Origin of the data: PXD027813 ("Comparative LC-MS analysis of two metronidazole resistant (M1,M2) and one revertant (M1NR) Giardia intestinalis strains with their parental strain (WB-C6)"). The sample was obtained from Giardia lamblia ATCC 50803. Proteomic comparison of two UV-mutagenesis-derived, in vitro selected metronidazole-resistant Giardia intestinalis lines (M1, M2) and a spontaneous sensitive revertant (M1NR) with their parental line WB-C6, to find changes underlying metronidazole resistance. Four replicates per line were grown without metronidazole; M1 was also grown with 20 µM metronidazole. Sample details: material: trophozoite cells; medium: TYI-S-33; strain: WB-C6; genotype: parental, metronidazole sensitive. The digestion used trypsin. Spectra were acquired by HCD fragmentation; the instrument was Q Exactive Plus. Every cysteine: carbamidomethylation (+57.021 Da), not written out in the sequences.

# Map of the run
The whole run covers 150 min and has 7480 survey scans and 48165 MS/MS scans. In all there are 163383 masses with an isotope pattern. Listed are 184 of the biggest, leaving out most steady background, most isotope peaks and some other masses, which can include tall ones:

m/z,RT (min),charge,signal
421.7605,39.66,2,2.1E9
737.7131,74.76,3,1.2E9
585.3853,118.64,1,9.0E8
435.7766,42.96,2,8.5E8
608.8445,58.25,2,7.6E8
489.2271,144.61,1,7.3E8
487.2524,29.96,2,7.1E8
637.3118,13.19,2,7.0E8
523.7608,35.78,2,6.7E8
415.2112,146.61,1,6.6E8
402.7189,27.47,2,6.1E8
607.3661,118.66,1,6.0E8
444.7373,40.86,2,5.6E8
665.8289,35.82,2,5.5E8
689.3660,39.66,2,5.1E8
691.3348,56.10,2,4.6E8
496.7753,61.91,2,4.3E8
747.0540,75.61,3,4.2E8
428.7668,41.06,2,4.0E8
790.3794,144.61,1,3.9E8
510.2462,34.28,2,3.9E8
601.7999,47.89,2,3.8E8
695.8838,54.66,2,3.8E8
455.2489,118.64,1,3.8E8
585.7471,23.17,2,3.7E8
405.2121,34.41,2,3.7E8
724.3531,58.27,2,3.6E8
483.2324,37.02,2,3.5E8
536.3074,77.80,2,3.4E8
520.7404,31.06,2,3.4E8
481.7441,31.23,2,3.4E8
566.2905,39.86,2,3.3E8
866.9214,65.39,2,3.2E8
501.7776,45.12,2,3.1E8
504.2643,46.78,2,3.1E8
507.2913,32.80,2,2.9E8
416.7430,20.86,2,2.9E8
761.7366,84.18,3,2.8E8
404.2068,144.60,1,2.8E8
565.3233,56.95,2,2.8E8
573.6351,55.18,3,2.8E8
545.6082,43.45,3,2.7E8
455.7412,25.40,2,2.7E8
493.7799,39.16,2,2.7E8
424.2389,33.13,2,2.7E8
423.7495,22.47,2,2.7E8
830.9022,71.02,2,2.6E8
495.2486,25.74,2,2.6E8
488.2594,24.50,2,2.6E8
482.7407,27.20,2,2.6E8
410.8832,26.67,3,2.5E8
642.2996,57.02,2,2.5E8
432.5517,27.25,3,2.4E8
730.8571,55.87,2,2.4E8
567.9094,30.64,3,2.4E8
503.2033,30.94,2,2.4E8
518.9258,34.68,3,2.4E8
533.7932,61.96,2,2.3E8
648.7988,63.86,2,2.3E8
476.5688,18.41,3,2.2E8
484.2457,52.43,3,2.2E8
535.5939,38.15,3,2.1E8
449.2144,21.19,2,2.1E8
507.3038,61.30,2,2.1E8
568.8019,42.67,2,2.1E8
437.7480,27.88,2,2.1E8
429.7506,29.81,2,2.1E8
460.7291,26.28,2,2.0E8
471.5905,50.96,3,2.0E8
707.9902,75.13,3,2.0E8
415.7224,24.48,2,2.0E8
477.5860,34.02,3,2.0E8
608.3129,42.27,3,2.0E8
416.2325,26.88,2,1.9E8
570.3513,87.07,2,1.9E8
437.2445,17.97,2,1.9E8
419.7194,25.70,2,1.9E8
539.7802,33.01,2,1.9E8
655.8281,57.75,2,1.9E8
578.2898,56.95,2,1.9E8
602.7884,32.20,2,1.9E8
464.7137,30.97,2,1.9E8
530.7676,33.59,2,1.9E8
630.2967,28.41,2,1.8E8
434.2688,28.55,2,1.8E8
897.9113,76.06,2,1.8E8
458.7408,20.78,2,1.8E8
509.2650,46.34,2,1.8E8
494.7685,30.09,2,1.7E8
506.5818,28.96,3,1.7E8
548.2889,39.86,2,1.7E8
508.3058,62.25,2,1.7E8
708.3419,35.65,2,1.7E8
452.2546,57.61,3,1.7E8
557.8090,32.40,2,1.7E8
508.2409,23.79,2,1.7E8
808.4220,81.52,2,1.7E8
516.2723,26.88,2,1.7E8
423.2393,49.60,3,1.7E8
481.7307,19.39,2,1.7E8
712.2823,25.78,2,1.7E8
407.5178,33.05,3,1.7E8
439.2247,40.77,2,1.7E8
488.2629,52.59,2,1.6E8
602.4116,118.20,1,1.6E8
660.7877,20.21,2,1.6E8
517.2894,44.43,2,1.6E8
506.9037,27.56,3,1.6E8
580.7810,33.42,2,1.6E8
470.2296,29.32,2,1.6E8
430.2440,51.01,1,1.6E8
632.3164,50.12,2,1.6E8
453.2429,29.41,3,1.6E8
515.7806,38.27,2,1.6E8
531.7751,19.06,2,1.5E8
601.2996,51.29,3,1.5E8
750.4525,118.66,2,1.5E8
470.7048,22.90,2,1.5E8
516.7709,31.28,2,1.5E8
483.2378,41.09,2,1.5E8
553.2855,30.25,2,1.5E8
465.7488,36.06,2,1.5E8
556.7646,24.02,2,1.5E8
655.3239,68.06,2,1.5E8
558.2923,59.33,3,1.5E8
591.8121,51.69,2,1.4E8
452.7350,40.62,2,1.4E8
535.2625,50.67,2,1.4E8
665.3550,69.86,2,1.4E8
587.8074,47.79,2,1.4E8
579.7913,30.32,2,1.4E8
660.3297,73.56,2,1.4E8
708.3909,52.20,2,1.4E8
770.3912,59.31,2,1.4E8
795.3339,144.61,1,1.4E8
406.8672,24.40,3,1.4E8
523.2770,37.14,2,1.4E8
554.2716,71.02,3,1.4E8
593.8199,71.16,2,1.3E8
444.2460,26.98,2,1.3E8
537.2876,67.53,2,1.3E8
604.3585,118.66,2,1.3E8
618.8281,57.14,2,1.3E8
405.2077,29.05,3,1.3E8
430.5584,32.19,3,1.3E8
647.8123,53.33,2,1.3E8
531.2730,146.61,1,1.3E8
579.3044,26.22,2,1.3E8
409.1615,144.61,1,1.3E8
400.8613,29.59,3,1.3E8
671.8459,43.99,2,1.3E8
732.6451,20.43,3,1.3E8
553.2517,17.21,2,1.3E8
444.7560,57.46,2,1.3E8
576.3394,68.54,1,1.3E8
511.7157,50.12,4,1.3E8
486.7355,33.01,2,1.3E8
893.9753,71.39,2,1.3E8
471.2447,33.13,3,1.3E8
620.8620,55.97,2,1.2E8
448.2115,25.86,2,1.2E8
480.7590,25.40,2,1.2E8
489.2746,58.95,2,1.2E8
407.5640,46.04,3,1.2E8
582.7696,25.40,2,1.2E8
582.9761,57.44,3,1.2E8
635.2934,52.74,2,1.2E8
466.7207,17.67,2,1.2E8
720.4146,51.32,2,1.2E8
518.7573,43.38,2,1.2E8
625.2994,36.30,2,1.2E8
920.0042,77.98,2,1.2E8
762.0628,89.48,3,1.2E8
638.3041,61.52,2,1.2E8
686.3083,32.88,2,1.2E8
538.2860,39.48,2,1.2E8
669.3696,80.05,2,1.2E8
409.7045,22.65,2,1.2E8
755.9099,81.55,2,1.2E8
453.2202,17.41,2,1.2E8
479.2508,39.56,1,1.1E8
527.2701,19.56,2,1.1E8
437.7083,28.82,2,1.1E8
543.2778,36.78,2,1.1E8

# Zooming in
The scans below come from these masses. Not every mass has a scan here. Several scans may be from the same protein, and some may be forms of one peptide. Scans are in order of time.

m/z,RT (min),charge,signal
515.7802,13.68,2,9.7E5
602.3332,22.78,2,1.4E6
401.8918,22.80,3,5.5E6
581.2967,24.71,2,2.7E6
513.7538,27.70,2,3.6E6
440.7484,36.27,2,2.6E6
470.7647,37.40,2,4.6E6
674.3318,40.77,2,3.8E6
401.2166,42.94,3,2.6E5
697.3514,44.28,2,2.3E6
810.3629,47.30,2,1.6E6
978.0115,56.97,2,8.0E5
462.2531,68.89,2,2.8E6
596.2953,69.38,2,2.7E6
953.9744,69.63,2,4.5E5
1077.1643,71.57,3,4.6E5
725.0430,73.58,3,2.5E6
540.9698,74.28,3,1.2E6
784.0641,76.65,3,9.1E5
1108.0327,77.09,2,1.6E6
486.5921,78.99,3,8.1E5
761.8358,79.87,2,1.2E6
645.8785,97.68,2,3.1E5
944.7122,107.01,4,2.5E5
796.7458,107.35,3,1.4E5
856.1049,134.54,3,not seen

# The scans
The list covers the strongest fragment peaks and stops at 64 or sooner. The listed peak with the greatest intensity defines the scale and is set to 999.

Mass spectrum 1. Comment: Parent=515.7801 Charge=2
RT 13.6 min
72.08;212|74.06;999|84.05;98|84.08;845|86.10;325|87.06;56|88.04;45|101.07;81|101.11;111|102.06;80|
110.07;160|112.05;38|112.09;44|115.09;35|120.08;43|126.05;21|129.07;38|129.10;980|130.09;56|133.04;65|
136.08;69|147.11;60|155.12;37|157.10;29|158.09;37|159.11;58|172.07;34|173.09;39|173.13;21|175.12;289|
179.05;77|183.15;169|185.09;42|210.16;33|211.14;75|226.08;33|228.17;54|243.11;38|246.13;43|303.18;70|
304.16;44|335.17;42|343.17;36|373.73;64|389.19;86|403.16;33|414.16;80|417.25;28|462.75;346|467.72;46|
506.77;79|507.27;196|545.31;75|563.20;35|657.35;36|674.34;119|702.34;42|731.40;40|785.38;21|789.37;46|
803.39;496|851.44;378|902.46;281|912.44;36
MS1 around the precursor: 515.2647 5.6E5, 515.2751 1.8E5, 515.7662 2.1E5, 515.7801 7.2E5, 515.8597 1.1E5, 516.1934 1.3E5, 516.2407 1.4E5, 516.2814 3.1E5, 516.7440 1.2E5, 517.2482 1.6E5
Peptide matches:
1. KVEEQLER | 99%
From: 26S proteasome regulatory subunit (GL50803_0091643, A0A644EZH6)
Labelled peaks:
immonium V 72.08
immonium E-H2O 84.05
immonium K-NH3 84.08
immonium L/I 86.10
immonium Q 101.07
a1 101.11
immonium E 102.06
immonium R-NH3 112.09
y1-NH3 158.09
y1 175.12
b2-H2O 210.16
b2-NH3 211.14
b2 228.17
y2 304.16
y3 417.25
precursor-NH3(2+) 507.27
y4 545.31
y5 674.34
y6-H2O 785.38
y6 803.39
y7 902.46

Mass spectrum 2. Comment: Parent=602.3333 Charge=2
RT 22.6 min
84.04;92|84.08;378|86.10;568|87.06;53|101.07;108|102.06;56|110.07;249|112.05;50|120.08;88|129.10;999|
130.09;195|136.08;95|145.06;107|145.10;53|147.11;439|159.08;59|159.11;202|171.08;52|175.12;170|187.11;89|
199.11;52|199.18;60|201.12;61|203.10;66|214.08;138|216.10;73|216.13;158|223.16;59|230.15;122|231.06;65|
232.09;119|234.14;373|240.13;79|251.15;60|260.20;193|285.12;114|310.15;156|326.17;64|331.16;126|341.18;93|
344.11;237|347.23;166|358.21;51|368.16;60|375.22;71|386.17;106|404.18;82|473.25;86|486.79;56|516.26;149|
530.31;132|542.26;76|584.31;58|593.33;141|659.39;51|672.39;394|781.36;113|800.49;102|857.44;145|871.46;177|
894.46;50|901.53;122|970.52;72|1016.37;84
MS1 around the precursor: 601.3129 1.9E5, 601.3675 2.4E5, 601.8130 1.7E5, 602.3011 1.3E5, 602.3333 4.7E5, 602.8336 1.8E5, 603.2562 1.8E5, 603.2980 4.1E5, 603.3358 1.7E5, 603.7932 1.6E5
Peptide matches:
1. SGSATKPLDISK | 99%
From: Leucine-rich repeat protein (GL50803_0011684, E2RU78)
Labelled peaks:
immonium K-NH3 84.08
immonium L/I 86.10
y1-H2O 129.10
y1-NH3 130.09
b2 145.06
y1 147.11
internal SA 159.08
internal IS 201.12
b3-H2O 214.08
internal GSA 216.10
y2-H2O 216.13
internal TK 230.15
b3 232.09
y2 234.14
b4-H2O 285.12
internal PLD 326.17
y3 347.23
b5-H2O 386.17
b5 404.18
y9(2+) 486.79
y10(2+) 530.31
precursor-H2O(2+) 593.33
y6 672.39
y7 800.49
b9 857.44
y8 901.53
b10 970.52

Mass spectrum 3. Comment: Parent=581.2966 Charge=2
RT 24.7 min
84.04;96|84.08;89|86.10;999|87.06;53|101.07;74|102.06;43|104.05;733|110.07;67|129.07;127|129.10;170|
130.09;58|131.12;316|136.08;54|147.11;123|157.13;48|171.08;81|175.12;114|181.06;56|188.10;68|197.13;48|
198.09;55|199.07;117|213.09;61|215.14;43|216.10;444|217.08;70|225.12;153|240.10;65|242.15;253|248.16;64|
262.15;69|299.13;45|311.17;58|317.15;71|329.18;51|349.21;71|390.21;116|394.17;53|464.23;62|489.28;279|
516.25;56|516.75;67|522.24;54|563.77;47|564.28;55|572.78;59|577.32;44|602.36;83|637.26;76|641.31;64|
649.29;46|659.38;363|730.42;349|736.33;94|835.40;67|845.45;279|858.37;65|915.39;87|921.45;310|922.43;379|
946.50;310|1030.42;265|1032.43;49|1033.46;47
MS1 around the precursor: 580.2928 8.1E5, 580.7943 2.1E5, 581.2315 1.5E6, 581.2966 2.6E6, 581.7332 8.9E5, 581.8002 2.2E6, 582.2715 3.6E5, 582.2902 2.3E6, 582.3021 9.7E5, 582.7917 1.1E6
Peptide matches:
1. TNTDAGIVQSR | 99%
From: 26S proteasome regulatory subunit (GL50803_0091643, A0A644EZH6)
Labelled peaks:
immonium Q-NH3 84.04
immonium L/I 86.10
immonium N 87.06
immonium Q 101.07
internal AG 129.07
y1 175.12
a2 188.10
b2-H2O 198.09
b2-NH3 199.07
b2 216.10
internal TD 217.08
y2 262.15
b3-H2O 299.13
b3 317.15
y3 390.21
y4 489.28
precursor-NH3(2+) 572.78
y5 602.36
y6 659.38
y7 730.42
y8 845.45
y9 946.50
Likely interfering peptide: LQSEQLSETK [z=2] - y1 147.11, b2 242.15, y2 248.16, b3 329.18, y4 464.23, y5 577.32, y8 921.45

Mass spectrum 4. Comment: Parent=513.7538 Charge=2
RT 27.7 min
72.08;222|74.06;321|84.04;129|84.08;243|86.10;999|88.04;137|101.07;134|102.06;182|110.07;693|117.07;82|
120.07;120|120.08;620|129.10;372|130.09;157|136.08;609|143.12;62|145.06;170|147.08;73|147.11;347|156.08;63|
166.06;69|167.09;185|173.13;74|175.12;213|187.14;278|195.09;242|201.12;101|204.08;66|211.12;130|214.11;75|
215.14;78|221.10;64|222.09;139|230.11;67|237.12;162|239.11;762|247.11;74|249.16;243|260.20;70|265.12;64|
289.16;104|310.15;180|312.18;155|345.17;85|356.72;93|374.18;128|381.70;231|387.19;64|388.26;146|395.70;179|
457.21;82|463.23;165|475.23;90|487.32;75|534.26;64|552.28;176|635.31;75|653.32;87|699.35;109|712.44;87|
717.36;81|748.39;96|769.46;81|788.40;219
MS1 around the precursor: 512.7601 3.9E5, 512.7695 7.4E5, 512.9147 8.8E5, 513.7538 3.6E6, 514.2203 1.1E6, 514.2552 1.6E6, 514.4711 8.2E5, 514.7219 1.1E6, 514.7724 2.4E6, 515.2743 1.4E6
Peptide matches:
1. THALETHFA | 99%
From: Leucine-rich repeat protein (GL50803_0011684, E2RU78)
Labelled peaks:
a1 74.06
immonium E-H2O 84.04
immonium L/I 86.10
immonium E 102.06
immonium H 110.07
immonium F 120.08
a2 211.12
b2-H2O 221.10
y2 237.12
b2 239.11
b3 310.15
y3 374.18
b7(2+) 395.70
y8(2+) 463.23
y4 475.23
b5-H2O 534.26
b5 552.28
b6-H2O 635.31
b6 653.32
y6-H2O 699.35
y6 717.36
y7 788.40

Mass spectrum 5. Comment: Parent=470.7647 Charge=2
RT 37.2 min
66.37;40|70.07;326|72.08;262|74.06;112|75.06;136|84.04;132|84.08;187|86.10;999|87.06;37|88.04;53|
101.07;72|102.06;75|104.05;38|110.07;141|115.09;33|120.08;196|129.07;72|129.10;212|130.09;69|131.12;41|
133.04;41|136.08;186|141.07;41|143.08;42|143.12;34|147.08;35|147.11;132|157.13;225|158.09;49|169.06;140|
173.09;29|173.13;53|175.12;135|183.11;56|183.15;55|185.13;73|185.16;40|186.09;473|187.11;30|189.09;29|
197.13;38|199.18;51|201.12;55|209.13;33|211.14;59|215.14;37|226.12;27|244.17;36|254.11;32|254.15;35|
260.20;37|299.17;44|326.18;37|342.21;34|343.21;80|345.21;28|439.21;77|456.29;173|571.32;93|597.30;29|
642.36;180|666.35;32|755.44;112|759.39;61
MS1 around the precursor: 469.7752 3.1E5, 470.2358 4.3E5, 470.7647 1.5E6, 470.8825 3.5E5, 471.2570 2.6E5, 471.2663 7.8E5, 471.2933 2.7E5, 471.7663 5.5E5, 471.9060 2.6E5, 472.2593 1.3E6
Peptide matches:
1. GQIADLPAR | 99%
From: Leucine-rich repeat protein (GL50803_0011684, E2RU78)
Labelled peaks:
immonium P 70.07
immonium Q-NH3 84.04
immonium L/I 86.10
immonium D 88.04
immonium Q 101.07
internal IA-CO 157.13
a2 158.09
b2-NH3 169.06
y1 175.12
internal LP-CO 183.15
internal IA 185.13
b2 186.09
internal LP 211.14
b3 299.17
y3-NH3 326.18
y3 343.21
y4 456.29
y5 571.32
y6 642.36
y7 755.44

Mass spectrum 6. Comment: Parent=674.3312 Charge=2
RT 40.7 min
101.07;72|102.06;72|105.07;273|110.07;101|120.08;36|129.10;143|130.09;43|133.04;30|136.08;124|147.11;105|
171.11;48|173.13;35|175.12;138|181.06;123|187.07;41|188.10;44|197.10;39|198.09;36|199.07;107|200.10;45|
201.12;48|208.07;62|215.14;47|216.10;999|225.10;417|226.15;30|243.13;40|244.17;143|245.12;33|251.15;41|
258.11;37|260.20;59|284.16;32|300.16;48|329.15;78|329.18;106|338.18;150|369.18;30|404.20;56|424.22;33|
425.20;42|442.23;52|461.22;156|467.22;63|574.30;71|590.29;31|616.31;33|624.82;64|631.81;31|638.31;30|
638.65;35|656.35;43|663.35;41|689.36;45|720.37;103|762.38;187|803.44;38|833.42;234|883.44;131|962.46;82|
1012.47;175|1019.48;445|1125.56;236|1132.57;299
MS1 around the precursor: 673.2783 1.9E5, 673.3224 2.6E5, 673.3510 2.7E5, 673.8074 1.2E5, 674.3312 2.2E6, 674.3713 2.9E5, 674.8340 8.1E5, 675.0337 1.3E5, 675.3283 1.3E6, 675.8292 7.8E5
Peptide matches:
1. SQLGEASTLGCPK | 80%
2. SQLGEASTIGCPK | 15%
From: Leucine-rich repeat protein (GL50803_0011684, E2RU78)
Labelled peaks for the first candidate:
immonium Q 101.07
immonium E 102.06
y1-H2O 129.10
y1-NH3 130.09
immonium C(cam) 133.04
y1 147.11
internal LG 171.11
internal GE 187.07
a2 188.10
b2-H2O 198.09
b2-NH3 199.07
internal TL 215.14
b2 216.10
y2-H2O 226.15
y2 244.17
internal GEA 258.11
internal LGE 300.16
b3 329.18
y6(2+) 338.18
b4-NH3 369.18
y3 404.20
y4 461.22
y5 574.30
y7 762.38
y8 833.42
y9 962.46
y10 1019.48
y11 1132.57

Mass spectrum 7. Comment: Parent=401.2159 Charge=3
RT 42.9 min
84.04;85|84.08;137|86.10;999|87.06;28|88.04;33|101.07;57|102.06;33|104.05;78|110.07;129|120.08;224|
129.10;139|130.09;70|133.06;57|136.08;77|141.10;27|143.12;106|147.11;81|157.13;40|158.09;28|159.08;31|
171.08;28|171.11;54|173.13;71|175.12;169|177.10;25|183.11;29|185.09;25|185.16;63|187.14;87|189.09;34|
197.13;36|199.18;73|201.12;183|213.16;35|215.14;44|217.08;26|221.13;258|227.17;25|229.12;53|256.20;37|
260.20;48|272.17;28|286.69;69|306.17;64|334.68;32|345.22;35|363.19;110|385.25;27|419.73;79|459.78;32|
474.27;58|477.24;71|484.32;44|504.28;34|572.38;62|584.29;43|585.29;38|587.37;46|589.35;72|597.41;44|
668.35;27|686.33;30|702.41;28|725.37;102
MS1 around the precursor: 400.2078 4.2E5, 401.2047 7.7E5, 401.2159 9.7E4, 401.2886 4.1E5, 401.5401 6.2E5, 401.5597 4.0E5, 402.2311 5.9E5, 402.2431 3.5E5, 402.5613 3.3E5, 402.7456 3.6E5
Peptide matches:
1. TTITVTDEPPK | 45%
From: 26S proteasome regulatory subunit (GL50803_0091643, A0A644EZH6), if the peptide is right
Labelled peaks:
immonium E-H2O 84.04
immonium K-NH3 84.08
immonium L/I 86.10
immonium D 88.04
immonium E 102.06
y1-H2O 129.10
y1-NH3 130.09
y1 147.11
y3(2+) 171.11
b2-H2O 185.09
y5 585.29
y6 686.33

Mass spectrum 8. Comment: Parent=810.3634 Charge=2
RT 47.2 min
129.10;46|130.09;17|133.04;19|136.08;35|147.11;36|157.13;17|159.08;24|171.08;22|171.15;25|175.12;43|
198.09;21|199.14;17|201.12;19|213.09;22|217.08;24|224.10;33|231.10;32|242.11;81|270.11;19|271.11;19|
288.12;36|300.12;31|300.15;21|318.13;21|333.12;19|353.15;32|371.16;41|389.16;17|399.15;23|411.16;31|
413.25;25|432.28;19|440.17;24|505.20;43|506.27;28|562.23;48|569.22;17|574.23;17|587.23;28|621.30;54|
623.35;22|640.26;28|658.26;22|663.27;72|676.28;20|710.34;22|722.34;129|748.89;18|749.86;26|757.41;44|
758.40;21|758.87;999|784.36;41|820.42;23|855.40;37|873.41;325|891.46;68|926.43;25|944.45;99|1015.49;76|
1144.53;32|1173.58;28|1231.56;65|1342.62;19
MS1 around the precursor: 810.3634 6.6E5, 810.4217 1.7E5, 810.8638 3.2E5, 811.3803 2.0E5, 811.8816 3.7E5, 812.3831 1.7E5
Peptide matches:
1. ASTESEAAPLTGHDYA | 99%
From: Leucine-rich repeat protein (GL50803_0011684, E2RU78)
Labelled peaks:
immonium Y 136.08
b2 159.08
b3-H2O 242.11
internal SEA-H2O 270.11
internal SEA 288.12
internal STE-H2O 300.12
internal STE 318.13
b4-H2O 371.16
internal TGHD 411.16
y4 505.20
internal PLTGH 506.27
y5 562.23
b6-H2O 587.23
internal PLTGHD 621.30
y6 663.27
b7 676.28
y8-H2O 855.40
y8 873.41
y9-H2O 926.43
y9 944.45
y10 1015.49
y11 1144.53
y12 1231.56

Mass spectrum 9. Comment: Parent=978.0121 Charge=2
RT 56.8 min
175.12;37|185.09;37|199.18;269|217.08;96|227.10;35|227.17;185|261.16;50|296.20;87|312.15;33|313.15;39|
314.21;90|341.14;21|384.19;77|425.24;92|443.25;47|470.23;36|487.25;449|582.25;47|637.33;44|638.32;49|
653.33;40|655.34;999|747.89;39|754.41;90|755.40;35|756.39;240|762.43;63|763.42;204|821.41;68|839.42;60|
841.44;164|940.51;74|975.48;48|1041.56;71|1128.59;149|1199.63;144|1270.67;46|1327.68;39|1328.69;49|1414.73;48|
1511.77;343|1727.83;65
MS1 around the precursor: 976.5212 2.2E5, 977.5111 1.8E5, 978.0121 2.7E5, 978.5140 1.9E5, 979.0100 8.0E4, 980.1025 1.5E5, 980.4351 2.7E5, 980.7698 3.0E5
Peptide matches:
1. LISEPSGAASTVSVPAPENK with an M+1 precursor | 99%
From: 26S proteasome regulatory subunit (GL50803_0091643, A0A644EZH6)
Labelled peaks:
internal PS 185.09
a2 199.18
internal SE 217.08
internal EP 227.10
b2 227.17
y2 261.16
b3-H2O 296.20
internal PSGA 313.15
b3 314.21
internal PEN 341.14
internal PSGAA 384.19
b4-H2O 425.24
b4 443.25
y4-NH3 470.23
y4 487.25
y6-H2O 637.33
y6-NH3 638.32
y6 655.34
y7 754.41
b8 755.40
y16(2+) 756.39
y8 841.44
y9 940.51
y10 1041.56
y11 1128.59
y12 1199.63
y13 1270.67
y14 1327.68
y15 1414.73
y16 1511.77
y18 1727.83

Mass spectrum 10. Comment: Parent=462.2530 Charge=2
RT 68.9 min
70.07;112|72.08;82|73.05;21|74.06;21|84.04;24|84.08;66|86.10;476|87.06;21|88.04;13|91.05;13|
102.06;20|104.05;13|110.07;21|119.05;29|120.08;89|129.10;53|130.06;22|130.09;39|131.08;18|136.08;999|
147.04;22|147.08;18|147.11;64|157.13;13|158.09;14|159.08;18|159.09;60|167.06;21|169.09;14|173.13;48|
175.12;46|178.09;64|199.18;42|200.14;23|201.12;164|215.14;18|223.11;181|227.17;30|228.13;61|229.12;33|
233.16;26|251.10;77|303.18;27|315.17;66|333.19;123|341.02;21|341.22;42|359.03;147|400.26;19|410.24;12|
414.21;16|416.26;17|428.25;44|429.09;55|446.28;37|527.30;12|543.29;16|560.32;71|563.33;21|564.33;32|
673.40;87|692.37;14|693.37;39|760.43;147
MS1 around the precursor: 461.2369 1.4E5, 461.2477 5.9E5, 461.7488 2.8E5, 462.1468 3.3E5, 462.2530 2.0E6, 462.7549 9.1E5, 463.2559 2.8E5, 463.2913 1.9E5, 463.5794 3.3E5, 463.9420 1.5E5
Peptide matches:
1. YSINLWK | 99%
From: Serine/threonine-protein phosphatase (GL50803_0014568, A8B4W2)
Labelled peaks:
immonium K-NH3 84.08
immonium L/I 86.10
immonium N 87.06
y1-H2O 129.10
y1-NH3 130.09
immonium Y 136.08
y1 147.11
immonium W 159.09
internal SI-CO 173.13
internal IN-CO 200.14
internal SI 201.12
a2 223.11
internal IN 228.13
b2 251.10
internal SIN 315.17
y2 333.19
internal INL 341.22
internal NLW 414.21
internal SINL 428.25
y3 446.28
internal INLW 527.30
y4-NH3 543.29
y4 560.32
y5 673.40
y6 760.43
Likely interfering peptide: DLEFLGAR [z=2] - y1 175.12, b2 229.12, y3 303.18, y4 416.26, y5 563.33, y6 692.37

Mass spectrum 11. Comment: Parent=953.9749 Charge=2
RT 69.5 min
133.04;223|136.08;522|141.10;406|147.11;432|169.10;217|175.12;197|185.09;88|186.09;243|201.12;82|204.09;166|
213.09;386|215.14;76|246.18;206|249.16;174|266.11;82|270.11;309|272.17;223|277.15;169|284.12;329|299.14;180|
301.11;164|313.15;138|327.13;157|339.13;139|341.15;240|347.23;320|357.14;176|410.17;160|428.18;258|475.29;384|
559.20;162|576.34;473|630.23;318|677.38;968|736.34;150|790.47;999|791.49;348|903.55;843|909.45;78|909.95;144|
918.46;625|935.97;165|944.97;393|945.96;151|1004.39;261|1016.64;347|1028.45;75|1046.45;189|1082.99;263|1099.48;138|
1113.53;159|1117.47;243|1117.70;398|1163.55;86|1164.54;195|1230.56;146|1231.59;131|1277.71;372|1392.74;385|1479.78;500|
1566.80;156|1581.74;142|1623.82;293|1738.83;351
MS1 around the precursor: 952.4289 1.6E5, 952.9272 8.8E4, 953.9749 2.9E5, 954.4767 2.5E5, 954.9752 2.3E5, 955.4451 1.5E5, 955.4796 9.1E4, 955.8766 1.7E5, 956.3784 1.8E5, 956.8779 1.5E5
Peptide matches:
1. APDGSSDCTLLLTTGATVK | 99%
From: Leucine-rich repeat protein (GL50803_0011684, E2RU78)
Labelled peaks:
immonium C(cam) 133.04
a2 141.10
y1 147.11
b2 169.10
internal PD-CO 185.09
internal TV 201.12
internal PD 213.09
internal TL 215.14
y2 246.18
b3-H2O 266.11
internal PDG 270.11
b3 284.12
a4 313.15
b4 341.15
y3 347.23
internal PDGS 357.14
b5-H2O 410.17
b5 428.18
y5 475.29
internal PDGSSD 559.20
y6 576.34
b7 630.23
y7 677.38
y8 790.47
y9 903.55
y18-H2O(2+) 909.45
y18-NH3(2+) 909.95
y18(2+) 918.46
precursor-H2O(2+) 944.97
b10 1004.39
y10 1016.64
b11-H2O 1099.48
b11 1117.47
b12 1230.56
y12 1277.71
y13 1392.74
y14 1479.78
y15 1566.80
y16 1623.82
y17 1738.83

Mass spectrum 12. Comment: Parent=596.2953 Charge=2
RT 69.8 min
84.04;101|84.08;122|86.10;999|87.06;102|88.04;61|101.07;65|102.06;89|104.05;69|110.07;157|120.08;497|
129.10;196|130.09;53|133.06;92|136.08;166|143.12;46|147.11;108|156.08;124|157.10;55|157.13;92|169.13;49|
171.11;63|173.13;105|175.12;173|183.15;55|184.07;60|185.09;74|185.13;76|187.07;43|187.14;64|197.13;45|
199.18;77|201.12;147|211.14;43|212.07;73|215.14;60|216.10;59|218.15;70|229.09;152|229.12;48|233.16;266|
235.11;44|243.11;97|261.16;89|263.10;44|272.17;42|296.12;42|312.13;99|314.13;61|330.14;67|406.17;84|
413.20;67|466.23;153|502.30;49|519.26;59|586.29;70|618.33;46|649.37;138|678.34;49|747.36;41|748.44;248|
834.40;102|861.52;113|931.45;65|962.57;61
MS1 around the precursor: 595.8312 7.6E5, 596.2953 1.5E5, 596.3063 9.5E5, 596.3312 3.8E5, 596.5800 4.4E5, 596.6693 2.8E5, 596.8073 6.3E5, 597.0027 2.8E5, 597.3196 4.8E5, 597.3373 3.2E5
Peptide matches:
1. LGEDVFCVPR | 90%
From: Leucine-rich repeat protein (GL50803_0011684, E2RU78)
Labelled peaks:
immonium E-H2O 84.04
immonium L/I 86.10
immonium D 88.04
immonium E 102.06
immonium F 120.08
a2 143.12
b2 171.11
y1 175.12
y2 272.17
y5 678.34

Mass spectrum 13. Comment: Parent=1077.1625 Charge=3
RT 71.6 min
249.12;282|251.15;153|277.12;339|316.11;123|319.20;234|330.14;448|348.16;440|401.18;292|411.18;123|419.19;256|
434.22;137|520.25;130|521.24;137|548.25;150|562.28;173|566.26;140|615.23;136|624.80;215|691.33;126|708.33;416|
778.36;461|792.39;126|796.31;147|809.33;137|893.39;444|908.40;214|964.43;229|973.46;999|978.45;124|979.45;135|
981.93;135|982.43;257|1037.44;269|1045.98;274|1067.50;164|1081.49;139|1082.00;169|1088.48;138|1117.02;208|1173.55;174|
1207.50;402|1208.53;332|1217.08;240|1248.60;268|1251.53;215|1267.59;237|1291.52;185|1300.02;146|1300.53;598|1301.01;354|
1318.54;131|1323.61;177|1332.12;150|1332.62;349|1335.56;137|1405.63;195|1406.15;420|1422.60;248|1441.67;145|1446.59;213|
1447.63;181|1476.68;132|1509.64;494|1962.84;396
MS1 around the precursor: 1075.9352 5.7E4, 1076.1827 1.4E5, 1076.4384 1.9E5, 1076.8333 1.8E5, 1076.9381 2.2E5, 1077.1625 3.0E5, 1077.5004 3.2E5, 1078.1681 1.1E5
Peptide matches:
1. EFAAFETSLAAKPENISSQENADSEQDTAK with an M+1 precursor | 99%
From: 26S proteasome regulatory subunit (GL50803_0091643, A0A644EZH6)
Labelled peaks:
a2 249.12
b2 277.12
y3 319.20
b3-H2O 330.14
b3 348.16
b4-H2O 401.18
b4 419.19
y4 434.22
b5-H2O 548.25
y5 562.28
b5 566.26
b12-H2O(2+) 624.80
y6 691.33
y7 778.36
y8 893.39
y9 964.43
b9-H2O 978.45
b9-H2O+i 979.45
y18(2+) 981.93
y18(2+)+i 982.43
y19(2+) 1045.98
b10 1067.50
y20(2+) 1081.49
y21(2+) 1117.02
y22(2+) 1173.55
y11 1207.50
y23(2+) 1217.08
y24(2+) 1267.59
y12-NH3 1318.54
y25-NH3(2+) 1323.61
y25(2+) 1332.12
y25(2+)+i 1332.62
y12 1335.56
y26(2+) 1405.63
y13 1422.60
y28(2+) 1476.68
y14 1509.64
y18 1962.84

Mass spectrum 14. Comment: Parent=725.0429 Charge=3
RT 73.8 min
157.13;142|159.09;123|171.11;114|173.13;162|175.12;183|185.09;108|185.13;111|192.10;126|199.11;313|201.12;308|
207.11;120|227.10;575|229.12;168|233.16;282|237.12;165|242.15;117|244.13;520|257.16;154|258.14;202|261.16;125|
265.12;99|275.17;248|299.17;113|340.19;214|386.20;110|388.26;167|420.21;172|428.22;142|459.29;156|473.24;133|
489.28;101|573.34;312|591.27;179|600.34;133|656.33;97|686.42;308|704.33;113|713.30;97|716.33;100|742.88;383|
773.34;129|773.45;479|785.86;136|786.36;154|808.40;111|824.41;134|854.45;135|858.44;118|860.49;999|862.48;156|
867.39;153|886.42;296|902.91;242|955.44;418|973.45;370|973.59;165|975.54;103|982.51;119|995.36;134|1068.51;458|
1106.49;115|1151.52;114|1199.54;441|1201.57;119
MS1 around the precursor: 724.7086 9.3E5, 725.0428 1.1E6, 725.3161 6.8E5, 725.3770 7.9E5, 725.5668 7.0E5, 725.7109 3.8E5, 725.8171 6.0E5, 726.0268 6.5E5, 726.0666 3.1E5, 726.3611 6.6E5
Peptide matches:
1. IFCTHGGLSPELSSLNAIQK with an M+1 precursor | 99%
From: Serine/threonine-protein phosphatase (GL50803_0014568, A8B4W2)
Labelled peaks:
internal AI-CO 157.13
internal GL 171.11
internal LS-CO 173.13
internal SP 185.09
internal AI 185.13
internal PE-CO 199.11
internal LS 201.12
internal PE 227.10
a2 233.16
internal IQ 242.15
y2-H2O 257.16
y2-NH3 258.14
b2 261.16
y2 275.17
internal LNA 299.17
internal PEL 340.19
internal SLNA 386.20
y3 388.26
y4 459.29
y5 573.34
b11-H2O(2+) 591.27
y11(2+) 600.34
y6 686.42
b6 716.33
b7 773.34
y7 773.45
a8 858.44
y8 860.49
b8 886.42
b9-H2O 955.44
b9 973.45
b11 1199.54

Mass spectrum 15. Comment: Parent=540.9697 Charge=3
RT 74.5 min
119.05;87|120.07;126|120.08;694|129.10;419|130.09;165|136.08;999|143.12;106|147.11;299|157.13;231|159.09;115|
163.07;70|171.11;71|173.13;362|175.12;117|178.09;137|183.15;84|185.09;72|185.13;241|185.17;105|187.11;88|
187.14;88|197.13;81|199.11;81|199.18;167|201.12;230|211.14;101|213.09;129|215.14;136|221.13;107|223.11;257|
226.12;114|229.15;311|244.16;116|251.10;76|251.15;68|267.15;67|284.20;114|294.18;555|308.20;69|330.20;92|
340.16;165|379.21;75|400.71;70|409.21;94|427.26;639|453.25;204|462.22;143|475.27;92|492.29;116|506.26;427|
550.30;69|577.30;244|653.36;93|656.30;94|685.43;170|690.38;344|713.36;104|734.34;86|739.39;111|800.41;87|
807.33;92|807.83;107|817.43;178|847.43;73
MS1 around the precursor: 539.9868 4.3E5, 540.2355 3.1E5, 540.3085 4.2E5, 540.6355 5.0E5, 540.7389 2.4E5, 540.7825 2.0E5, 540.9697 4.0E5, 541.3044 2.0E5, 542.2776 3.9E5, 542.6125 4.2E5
Peptide matches:
1. QLHLPGNGIIAPDFK with an M+1 precursor | 99%
From: Leucine-rich repeat protein (GL50803_0011684, E2RU78)
Labelled peaks:
immonium F 120.08
y1-H2O 129.10
y1-NH3 130.09
y1 147.11
internal GII 284.20
y2 294.18
b3 379.21
b8-NH3(2+) 400.71
y3 409.21
b4-NH3 475.27
b4 492.29
y4 506.26
y5 577.30
y6 690.38
b8-NH3 800.41
b8 817.43

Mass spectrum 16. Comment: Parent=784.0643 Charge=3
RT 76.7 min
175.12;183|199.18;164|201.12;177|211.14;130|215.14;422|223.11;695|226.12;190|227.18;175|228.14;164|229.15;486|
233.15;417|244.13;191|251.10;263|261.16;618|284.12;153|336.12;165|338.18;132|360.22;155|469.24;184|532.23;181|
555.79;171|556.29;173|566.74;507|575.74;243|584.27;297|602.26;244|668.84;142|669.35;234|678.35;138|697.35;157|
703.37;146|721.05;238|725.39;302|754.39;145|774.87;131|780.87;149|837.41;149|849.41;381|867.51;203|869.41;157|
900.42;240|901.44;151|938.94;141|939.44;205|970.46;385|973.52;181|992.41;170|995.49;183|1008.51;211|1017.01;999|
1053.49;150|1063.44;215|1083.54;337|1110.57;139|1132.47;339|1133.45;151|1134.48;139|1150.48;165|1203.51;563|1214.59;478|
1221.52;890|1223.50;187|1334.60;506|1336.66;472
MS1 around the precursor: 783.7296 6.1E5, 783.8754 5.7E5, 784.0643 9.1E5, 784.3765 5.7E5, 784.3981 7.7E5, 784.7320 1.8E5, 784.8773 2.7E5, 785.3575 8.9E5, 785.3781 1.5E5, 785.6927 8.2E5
Peptide matches:
1. GMKPGSQVDLPEHEIEELVNK with an M+1 precursor | 90%
From: Serine/threonine-protein phosphatase (GL50803_0014568, A8B4W2)
Labelled peaks:
y2-NH3 244.13
y2 261.16
y3 360.22
internal PGSQV 469.24
b11(2+) 555.79
b11(2+)+i 556.29
internal PGSQVD 584.27
y11(2+) 668.84
y11(2+)+i 669.35
y18(3+) 678.35
y19(3+) 721.05
y12(2+) 725.39
b9 900.42
b17(2+) 938.94
b17(2+)+i 939.44
y8 973.52
b18(2+) 995.49
y18-NH3(2+) 1008.51
y18(2+) 1017.01
b11 1110.57
y11 1336.66

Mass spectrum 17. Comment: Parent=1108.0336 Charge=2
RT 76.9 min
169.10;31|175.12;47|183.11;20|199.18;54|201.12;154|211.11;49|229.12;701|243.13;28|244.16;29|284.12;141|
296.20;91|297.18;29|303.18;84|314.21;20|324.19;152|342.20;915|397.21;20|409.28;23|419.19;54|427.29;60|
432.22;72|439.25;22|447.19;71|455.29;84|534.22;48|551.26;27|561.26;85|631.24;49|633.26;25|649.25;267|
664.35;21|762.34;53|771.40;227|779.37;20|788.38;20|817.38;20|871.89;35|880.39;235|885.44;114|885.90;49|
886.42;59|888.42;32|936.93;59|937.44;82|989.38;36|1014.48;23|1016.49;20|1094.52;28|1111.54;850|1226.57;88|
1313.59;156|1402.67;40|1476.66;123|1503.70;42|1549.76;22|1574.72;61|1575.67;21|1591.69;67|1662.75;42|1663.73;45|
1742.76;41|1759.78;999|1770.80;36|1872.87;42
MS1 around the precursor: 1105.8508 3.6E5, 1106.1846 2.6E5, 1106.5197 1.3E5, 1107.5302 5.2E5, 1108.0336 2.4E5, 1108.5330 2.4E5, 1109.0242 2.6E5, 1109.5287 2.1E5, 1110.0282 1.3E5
Peptide matches:
1. EVIIPADYSDPENPIEEQR with an M+1 precursor | 99%
From: Leucine-rich repeat protein (GL50803_0011684, E2RU78)
Labelled peaks:
internal PA 169.10
y1 175.12
a2 201.12
b2-H2O 211.11
b2 229.12
internal IE 243.13
internal PAD 284.12
y2 303.18
a3 314.21
b3-H2O 324.19
b3 342.20
internal IPAD 397.21
a4 427.29
y3 432.22
internal PADY 447.19
b4 455.29
internal PADYS 534.22
y4 561.26
internal PADYSD 649.25
y6 771.40
y15-NH3(2+) 871.89
y15(2+) 880.39
y7 885.44
y16(2+) 936.93
y16(2+)+i 937.44
y8 1014.48
y9 1111.54
y10 1226.57
y11 1313.59
y12 1476.66
y13 1591.69
y15-NH3 1742.76
y15 1759.78
y16 1872.87

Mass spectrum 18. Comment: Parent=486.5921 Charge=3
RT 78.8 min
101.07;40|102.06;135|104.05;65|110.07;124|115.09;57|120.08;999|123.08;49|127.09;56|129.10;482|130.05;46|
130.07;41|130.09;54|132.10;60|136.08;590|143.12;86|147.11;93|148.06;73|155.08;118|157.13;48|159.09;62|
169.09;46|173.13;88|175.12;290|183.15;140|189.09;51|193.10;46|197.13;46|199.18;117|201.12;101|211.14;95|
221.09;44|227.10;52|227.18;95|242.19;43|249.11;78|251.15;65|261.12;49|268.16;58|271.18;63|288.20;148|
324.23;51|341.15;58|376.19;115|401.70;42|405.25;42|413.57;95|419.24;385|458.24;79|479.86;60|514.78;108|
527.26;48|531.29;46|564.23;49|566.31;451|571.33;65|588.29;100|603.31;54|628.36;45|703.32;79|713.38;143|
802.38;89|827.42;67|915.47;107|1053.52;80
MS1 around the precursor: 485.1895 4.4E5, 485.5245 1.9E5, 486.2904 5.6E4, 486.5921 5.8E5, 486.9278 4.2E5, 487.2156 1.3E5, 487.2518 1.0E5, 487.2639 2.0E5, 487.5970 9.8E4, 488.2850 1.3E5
Peptide matches:
1. IKYPENFFMLR | 99%
From: Serine/threonine-protein phosphatase (GL50803_0014568, A8B4W2)
Labelled peaks:
immonium E 102.06
immonium M 104.05
immonium F 120.08
immonium Y 136.08
y1 175.12
internal PE 227.10
b2 242.19
internal YP 261.12
y2-NH3 271.18
y2 288.20
internal PEN 341.15
b3 405.25
y3 419.24
y8(2+) 527.26
y4 566.31
y5 713.38
y6 827.42
y8 1053.52
Likely interfering peptide: YGPLLLVDHFER [z=3] - b2 221.09, y4 588.29, y5 703.32, y6 802.38, y7 915.47

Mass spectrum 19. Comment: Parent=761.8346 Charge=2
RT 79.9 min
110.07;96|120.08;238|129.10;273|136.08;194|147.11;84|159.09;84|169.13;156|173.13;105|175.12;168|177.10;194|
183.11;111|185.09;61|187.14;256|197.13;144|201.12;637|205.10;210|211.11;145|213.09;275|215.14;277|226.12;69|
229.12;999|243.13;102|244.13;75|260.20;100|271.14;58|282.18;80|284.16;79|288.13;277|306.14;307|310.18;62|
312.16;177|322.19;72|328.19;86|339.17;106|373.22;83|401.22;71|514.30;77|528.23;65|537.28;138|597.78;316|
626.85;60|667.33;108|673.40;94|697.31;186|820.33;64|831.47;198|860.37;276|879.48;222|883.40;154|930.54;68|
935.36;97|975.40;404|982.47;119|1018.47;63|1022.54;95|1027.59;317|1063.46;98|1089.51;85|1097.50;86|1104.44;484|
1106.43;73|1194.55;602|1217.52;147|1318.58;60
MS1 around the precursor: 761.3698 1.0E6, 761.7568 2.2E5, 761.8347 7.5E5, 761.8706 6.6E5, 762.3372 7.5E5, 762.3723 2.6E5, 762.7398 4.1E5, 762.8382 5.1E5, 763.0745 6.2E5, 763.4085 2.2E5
Peptide matches:
1. GFTLEDYCSQFR | 99%
From: 26S proteasome regulatory subunit (GL50803_0091643, A0A644EZH6)
Labelled peaks:
immonium F 120.08
immonium Y 136.08
y1 175.12
a2 177.10
b2 205.10
b3-H2O 288.13
b3 306.14
y2 322.19
b4-H2O 401.22
y4 537.28
y5 697.31
y6 860.37
y7 975.40
y8 1104.44
y9 1217.52
y10 1318.58
Likely interfering peptide: EVVPDVSEYEDKL [z=2] - b2 229.12, y2 260.20, b3 328.19, y5 667.33, y7 883.40, y8 982.47, b9 1018.47, y9 1097.50, y10 1194.55

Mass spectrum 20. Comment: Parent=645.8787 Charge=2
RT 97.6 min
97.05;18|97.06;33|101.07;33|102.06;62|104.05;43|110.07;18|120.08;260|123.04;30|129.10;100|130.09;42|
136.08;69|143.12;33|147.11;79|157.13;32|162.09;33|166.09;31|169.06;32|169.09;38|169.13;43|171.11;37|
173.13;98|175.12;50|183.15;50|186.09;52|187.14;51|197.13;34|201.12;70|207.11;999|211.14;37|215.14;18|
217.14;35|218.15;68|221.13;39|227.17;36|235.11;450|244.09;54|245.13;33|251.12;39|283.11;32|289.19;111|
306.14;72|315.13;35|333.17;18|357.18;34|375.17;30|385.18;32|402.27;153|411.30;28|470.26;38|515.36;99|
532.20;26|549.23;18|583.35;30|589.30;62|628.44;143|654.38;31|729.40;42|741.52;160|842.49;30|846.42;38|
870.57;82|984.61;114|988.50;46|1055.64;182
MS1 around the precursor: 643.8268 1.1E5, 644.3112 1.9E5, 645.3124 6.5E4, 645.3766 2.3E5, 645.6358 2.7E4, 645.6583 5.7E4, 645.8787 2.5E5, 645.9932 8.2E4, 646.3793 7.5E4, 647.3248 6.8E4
Peptide matches:
1. SFANELLILAAK with an M+1 precursor | 99%
From: 26S proteasome regulatory subunit (GL50803_0091643, A0A644EZH6)
Labelled peaks:
immonium E 102.06
immonium F 120.08
y1-H2O 129.10
y1-NH3 130.09
y1 147.11
internal AN 186.09
y2-NH3 201.12
a2 207.11
y2 218.15
internal LL 227.17
b2 235.11
internal NE 244.09
y3 289.19
b3 306.14
internal ANE 315.13
internal NEL 357.18
y4 402.27
internal LILA 411.30
internal NELL 470.26
y5 515.36
b5-NH3 532.20
b5 549.23
y6 628.44
y7 741.52
y8 870.57
y9 984.61
y10 1055.64

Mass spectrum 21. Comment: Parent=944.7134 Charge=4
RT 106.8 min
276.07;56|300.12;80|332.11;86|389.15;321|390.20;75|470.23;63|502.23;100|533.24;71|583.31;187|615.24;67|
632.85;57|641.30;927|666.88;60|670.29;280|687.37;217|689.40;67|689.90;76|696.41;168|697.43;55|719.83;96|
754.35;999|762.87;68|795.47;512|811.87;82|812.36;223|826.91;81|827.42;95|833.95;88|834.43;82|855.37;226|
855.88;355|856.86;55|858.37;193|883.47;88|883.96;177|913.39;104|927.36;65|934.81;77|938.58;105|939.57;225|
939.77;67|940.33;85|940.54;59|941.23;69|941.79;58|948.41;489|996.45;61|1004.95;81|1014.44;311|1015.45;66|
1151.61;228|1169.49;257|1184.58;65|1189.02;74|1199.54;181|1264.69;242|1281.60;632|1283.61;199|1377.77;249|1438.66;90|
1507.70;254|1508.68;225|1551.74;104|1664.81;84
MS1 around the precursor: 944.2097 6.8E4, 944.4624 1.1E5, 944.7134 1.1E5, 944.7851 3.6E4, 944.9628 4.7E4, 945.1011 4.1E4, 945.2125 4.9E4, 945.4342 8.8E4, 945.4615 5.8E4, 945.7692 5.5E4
Peptide matches:
1. IVRPTEVPDSGLLCDLLWSDPEPGITGWHENDR with an M+2 precursor | 99%
From: Serine/threonine-protein phosphatase (GL50803_0014568, A8B4W2)
Labelled peaks:
internal CD 276.07
internal PDS 300.12
internal LCD 389.15
internal PDSGL 470.23
y4 533.24
internal PDSGLL 583.31
b12(2+) 632.85
y11(2+) 641.30
y5 670.29
b13(2+) 689.40
b13(2+)+i 689.90
b6 696.41
y13(2+) 754.35
b7 795.47
y14(2+) 811.87
y14(2+)+i 812.36
b15(2+) 826.91
b15(2+)+i 827.42
y15(2+) 855.37
y15(2+)+i 855.88
b16(2+) 883.47
y7 913.39
y16(2+) 948.41
y17-NH3(2+) 996.45
y17(2+) 1004.95
y8 1014.44
b11 1151.61
b12 1264.69
y11 1281.60
b13 1377.77
y13 1507.70

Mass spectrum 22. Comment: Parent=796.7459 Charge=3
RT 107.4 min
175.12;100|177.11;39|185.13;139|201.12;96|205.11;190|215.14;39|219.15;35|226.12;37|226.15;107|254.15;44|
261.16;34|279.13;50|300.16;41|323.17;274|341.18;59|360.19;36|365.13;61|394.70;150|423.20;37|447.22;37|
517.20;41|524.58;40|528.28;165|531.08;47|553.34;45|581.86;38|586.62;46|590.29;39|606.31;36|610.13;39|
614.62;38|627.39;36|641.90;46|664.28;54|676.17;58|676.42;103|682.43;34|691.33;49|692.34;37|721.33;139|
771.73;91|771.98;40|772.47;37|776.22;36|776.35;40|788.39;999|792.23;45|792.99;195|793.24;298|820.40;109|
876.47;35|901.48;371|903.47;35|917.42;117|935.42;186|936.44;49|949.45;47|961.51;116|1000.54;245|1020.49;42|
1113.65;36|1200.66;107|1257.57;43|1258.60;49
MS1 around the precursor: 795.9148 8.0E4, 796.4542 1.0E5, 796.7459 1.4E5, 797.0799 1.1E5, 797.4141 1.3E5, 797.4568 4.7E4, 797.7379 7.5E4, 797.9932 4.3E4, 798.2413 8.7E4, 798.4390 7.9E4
Peptide matches:
1. CFGLADISAPGVSLVLPTETANR | 99%
From: Leucine-rich repeat protein (GL50803_0011684, E2RU78)
Labelled peaks:
y1 175.12
internal LA 185.13
internal IS 201.12
internal APG 226.12
internal PGV 254.15
internal LAD 300.16
internal PGVS 341.18
b3 365.13
y7(2+) 394.70
internal PGVSLV 553.34
y5 590.29
b6 664.28
y6 691.33
y7 788.39
y8 901.48
b9-H2O 917.42
b9 935.42
y9 1000.54
y11 1200.66
b13-H2O 1257.57

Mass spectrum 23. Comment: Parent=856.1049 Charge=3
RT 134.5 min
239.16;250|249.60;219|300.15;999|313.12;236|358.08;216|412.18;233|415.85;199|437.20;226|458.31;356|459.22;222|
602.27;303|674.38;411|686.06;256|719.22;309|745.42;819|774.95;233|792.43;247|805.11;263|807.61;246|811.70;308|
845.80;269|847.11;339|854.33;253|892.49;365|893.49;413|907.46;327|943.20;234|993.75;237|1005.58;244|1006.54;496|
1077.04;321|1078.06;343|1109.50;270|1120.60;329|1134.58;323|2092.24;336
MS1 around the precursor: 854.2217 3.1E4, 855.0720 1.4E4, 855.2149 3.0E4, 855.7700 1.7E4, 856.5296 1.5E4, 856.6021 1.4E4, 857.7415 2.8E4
Peptide matches:
1. ADLLGSFTEHNFIDLFATDLGLR with an M+1 precursor | 90%
From: 26S proteasome regulatory subunit (GL50803_0091643, A0A644EZH6)
Labelled peaks:
b3 300.15
y4 458.31
y6 674.38
y7 745.42
y8 892.49
y8+i 893.49
y9 1005.58
y19(2+) 1077.04
y10 1120.60

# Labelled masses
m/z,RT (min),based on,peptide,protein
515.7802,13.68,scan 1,KVEEQLER,26S proteasome regulatory subunit (A0A644EZH6)
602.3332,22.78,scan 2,SGSATKPLDISK,Leucine-rich repeat protein (E2RU78)
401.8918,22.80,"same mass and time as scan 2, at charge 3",SGSATKPLDISK,Leucine-rich repeat protein (E2RU78)
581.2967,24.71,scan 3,TNTDAGIVQSR,26S proteasome regulatory subunit (A0A644EZH6)
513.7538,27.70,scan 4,THALETHFA,Leucine-rich repeat protein (E2RU78)
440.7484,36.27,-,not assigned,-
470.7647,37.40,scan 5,GQIADLPAR,Leucine-rich repeat protein (E2RU78)
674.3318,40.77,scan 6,SQLGEASTLGCPK (I or L uncertain),Leucine-rich repeat protein (E2RU78)
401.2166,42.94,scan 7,TTITVTDEPPK (only a guess),"26S proteasome regulatory subunit (A0A644EZH6), if the peptide is right"
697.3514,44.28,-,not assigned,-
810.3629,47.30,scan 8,ASTESEAAPLTGHDYA,Leucine-rich repeat protein (E2RU78)
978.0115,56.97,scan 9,LISEPSGAASTVSVPAPENK with an M+1 precursor,26S proteasome regulatory subunit (A0A644EZH6)
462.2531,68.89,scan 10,YSINLWK,Serine/threonine-protein phosphatase (A8B4W2)
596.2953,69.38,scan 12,LGEDVFCVPR,Leucine-rich repeat protein (E2RU78)
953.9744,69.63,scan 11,APDGSSDCTLLLTTGATVK,Leucine-rich repeat protein (E2RU78)
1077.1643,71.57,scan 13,EFAAFETSLAAKPENISSQENADSEQDTAK with an M+1 precursor,26S proteasome regulatory subunit (A0A644EZH6)
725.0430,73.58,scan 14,IFCTHGGLSPELSSLNAIQK with an M+1 precursor,Serine/threonine-protein phosphatase (A8B4W2)
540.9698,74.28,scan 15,QLHLPGNGIIAPDFK with an M+1 precursor,Leucine-rich repeat protein (E2RU78)
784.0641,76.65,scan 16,GMKPGSQVDLPEHEIEELVNK with an M+1 precursor,Serine/threonine-protein phosphatase (A8B4W2)
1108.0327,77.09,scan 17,EVIIPADYSDPENPIEEQR with an M+1 precursor,Leucine-rich repeat protein (E2RU78)
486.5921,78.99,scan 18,IKYPENFFMLR,Serine/threonine-protein phosphatase (A8B4W2)
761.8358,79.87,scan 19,GFTLEDYCSQFR,26S proteasome regulatory subunit (A0A644EZH6)
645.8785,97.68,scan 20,SFANELLILAAK with an M+1 precursor,26S proteasome regulatory subunit (A0A644EZH6)
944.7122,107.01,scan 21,IVRPTEVPDSGLLCDLLWSDPEPGITGWHENDR with an M+2 precursor,Serine/threonine-protein phosphatase (A8B4W2)
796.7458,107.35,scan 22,CFGLADISAPGVSLVLPTETANR,Leucine-rich repeat protein (E2RU78)
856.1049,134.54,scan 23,ADLLGSFTEHNFIDLFATDLGLR with an M+1 precursor,26S proteasome regulatory subunit (A0A644EZH6)

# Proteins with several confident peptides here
- Scans 1, 3, 9, 13, 19, 20 and 23: 7 peptides of 26S proteasome regulatory subunit (GL50803_0091643, A0A644EZH6). These scans cover residues 414-433, 879-890, 1003-1032, 1056-1066 and 1071-1113 of its 1339 residues. Scan 7 may belong here too.
- Scans 2, 4, 5, 6, 8, 11, 12, 15, 17 and 22: 10 peptides of Leucine-rich repeat protein (GL50803_0011684, E2RU78). These scans cover residues 69-83, 108-116, 190-212, 356-393, 403-414, 490-498, 681-690, 720-732 and 803-818 of its 818 residues.
- Scans 10, 14, 16, 18 and 21: 5 peptides of Serine/threonine-protein phosphatase (GL50803_0014568, A8B4W2). These scans cover residues 17-37, 108-118, 140-146 and 165-217 of its 325 residues.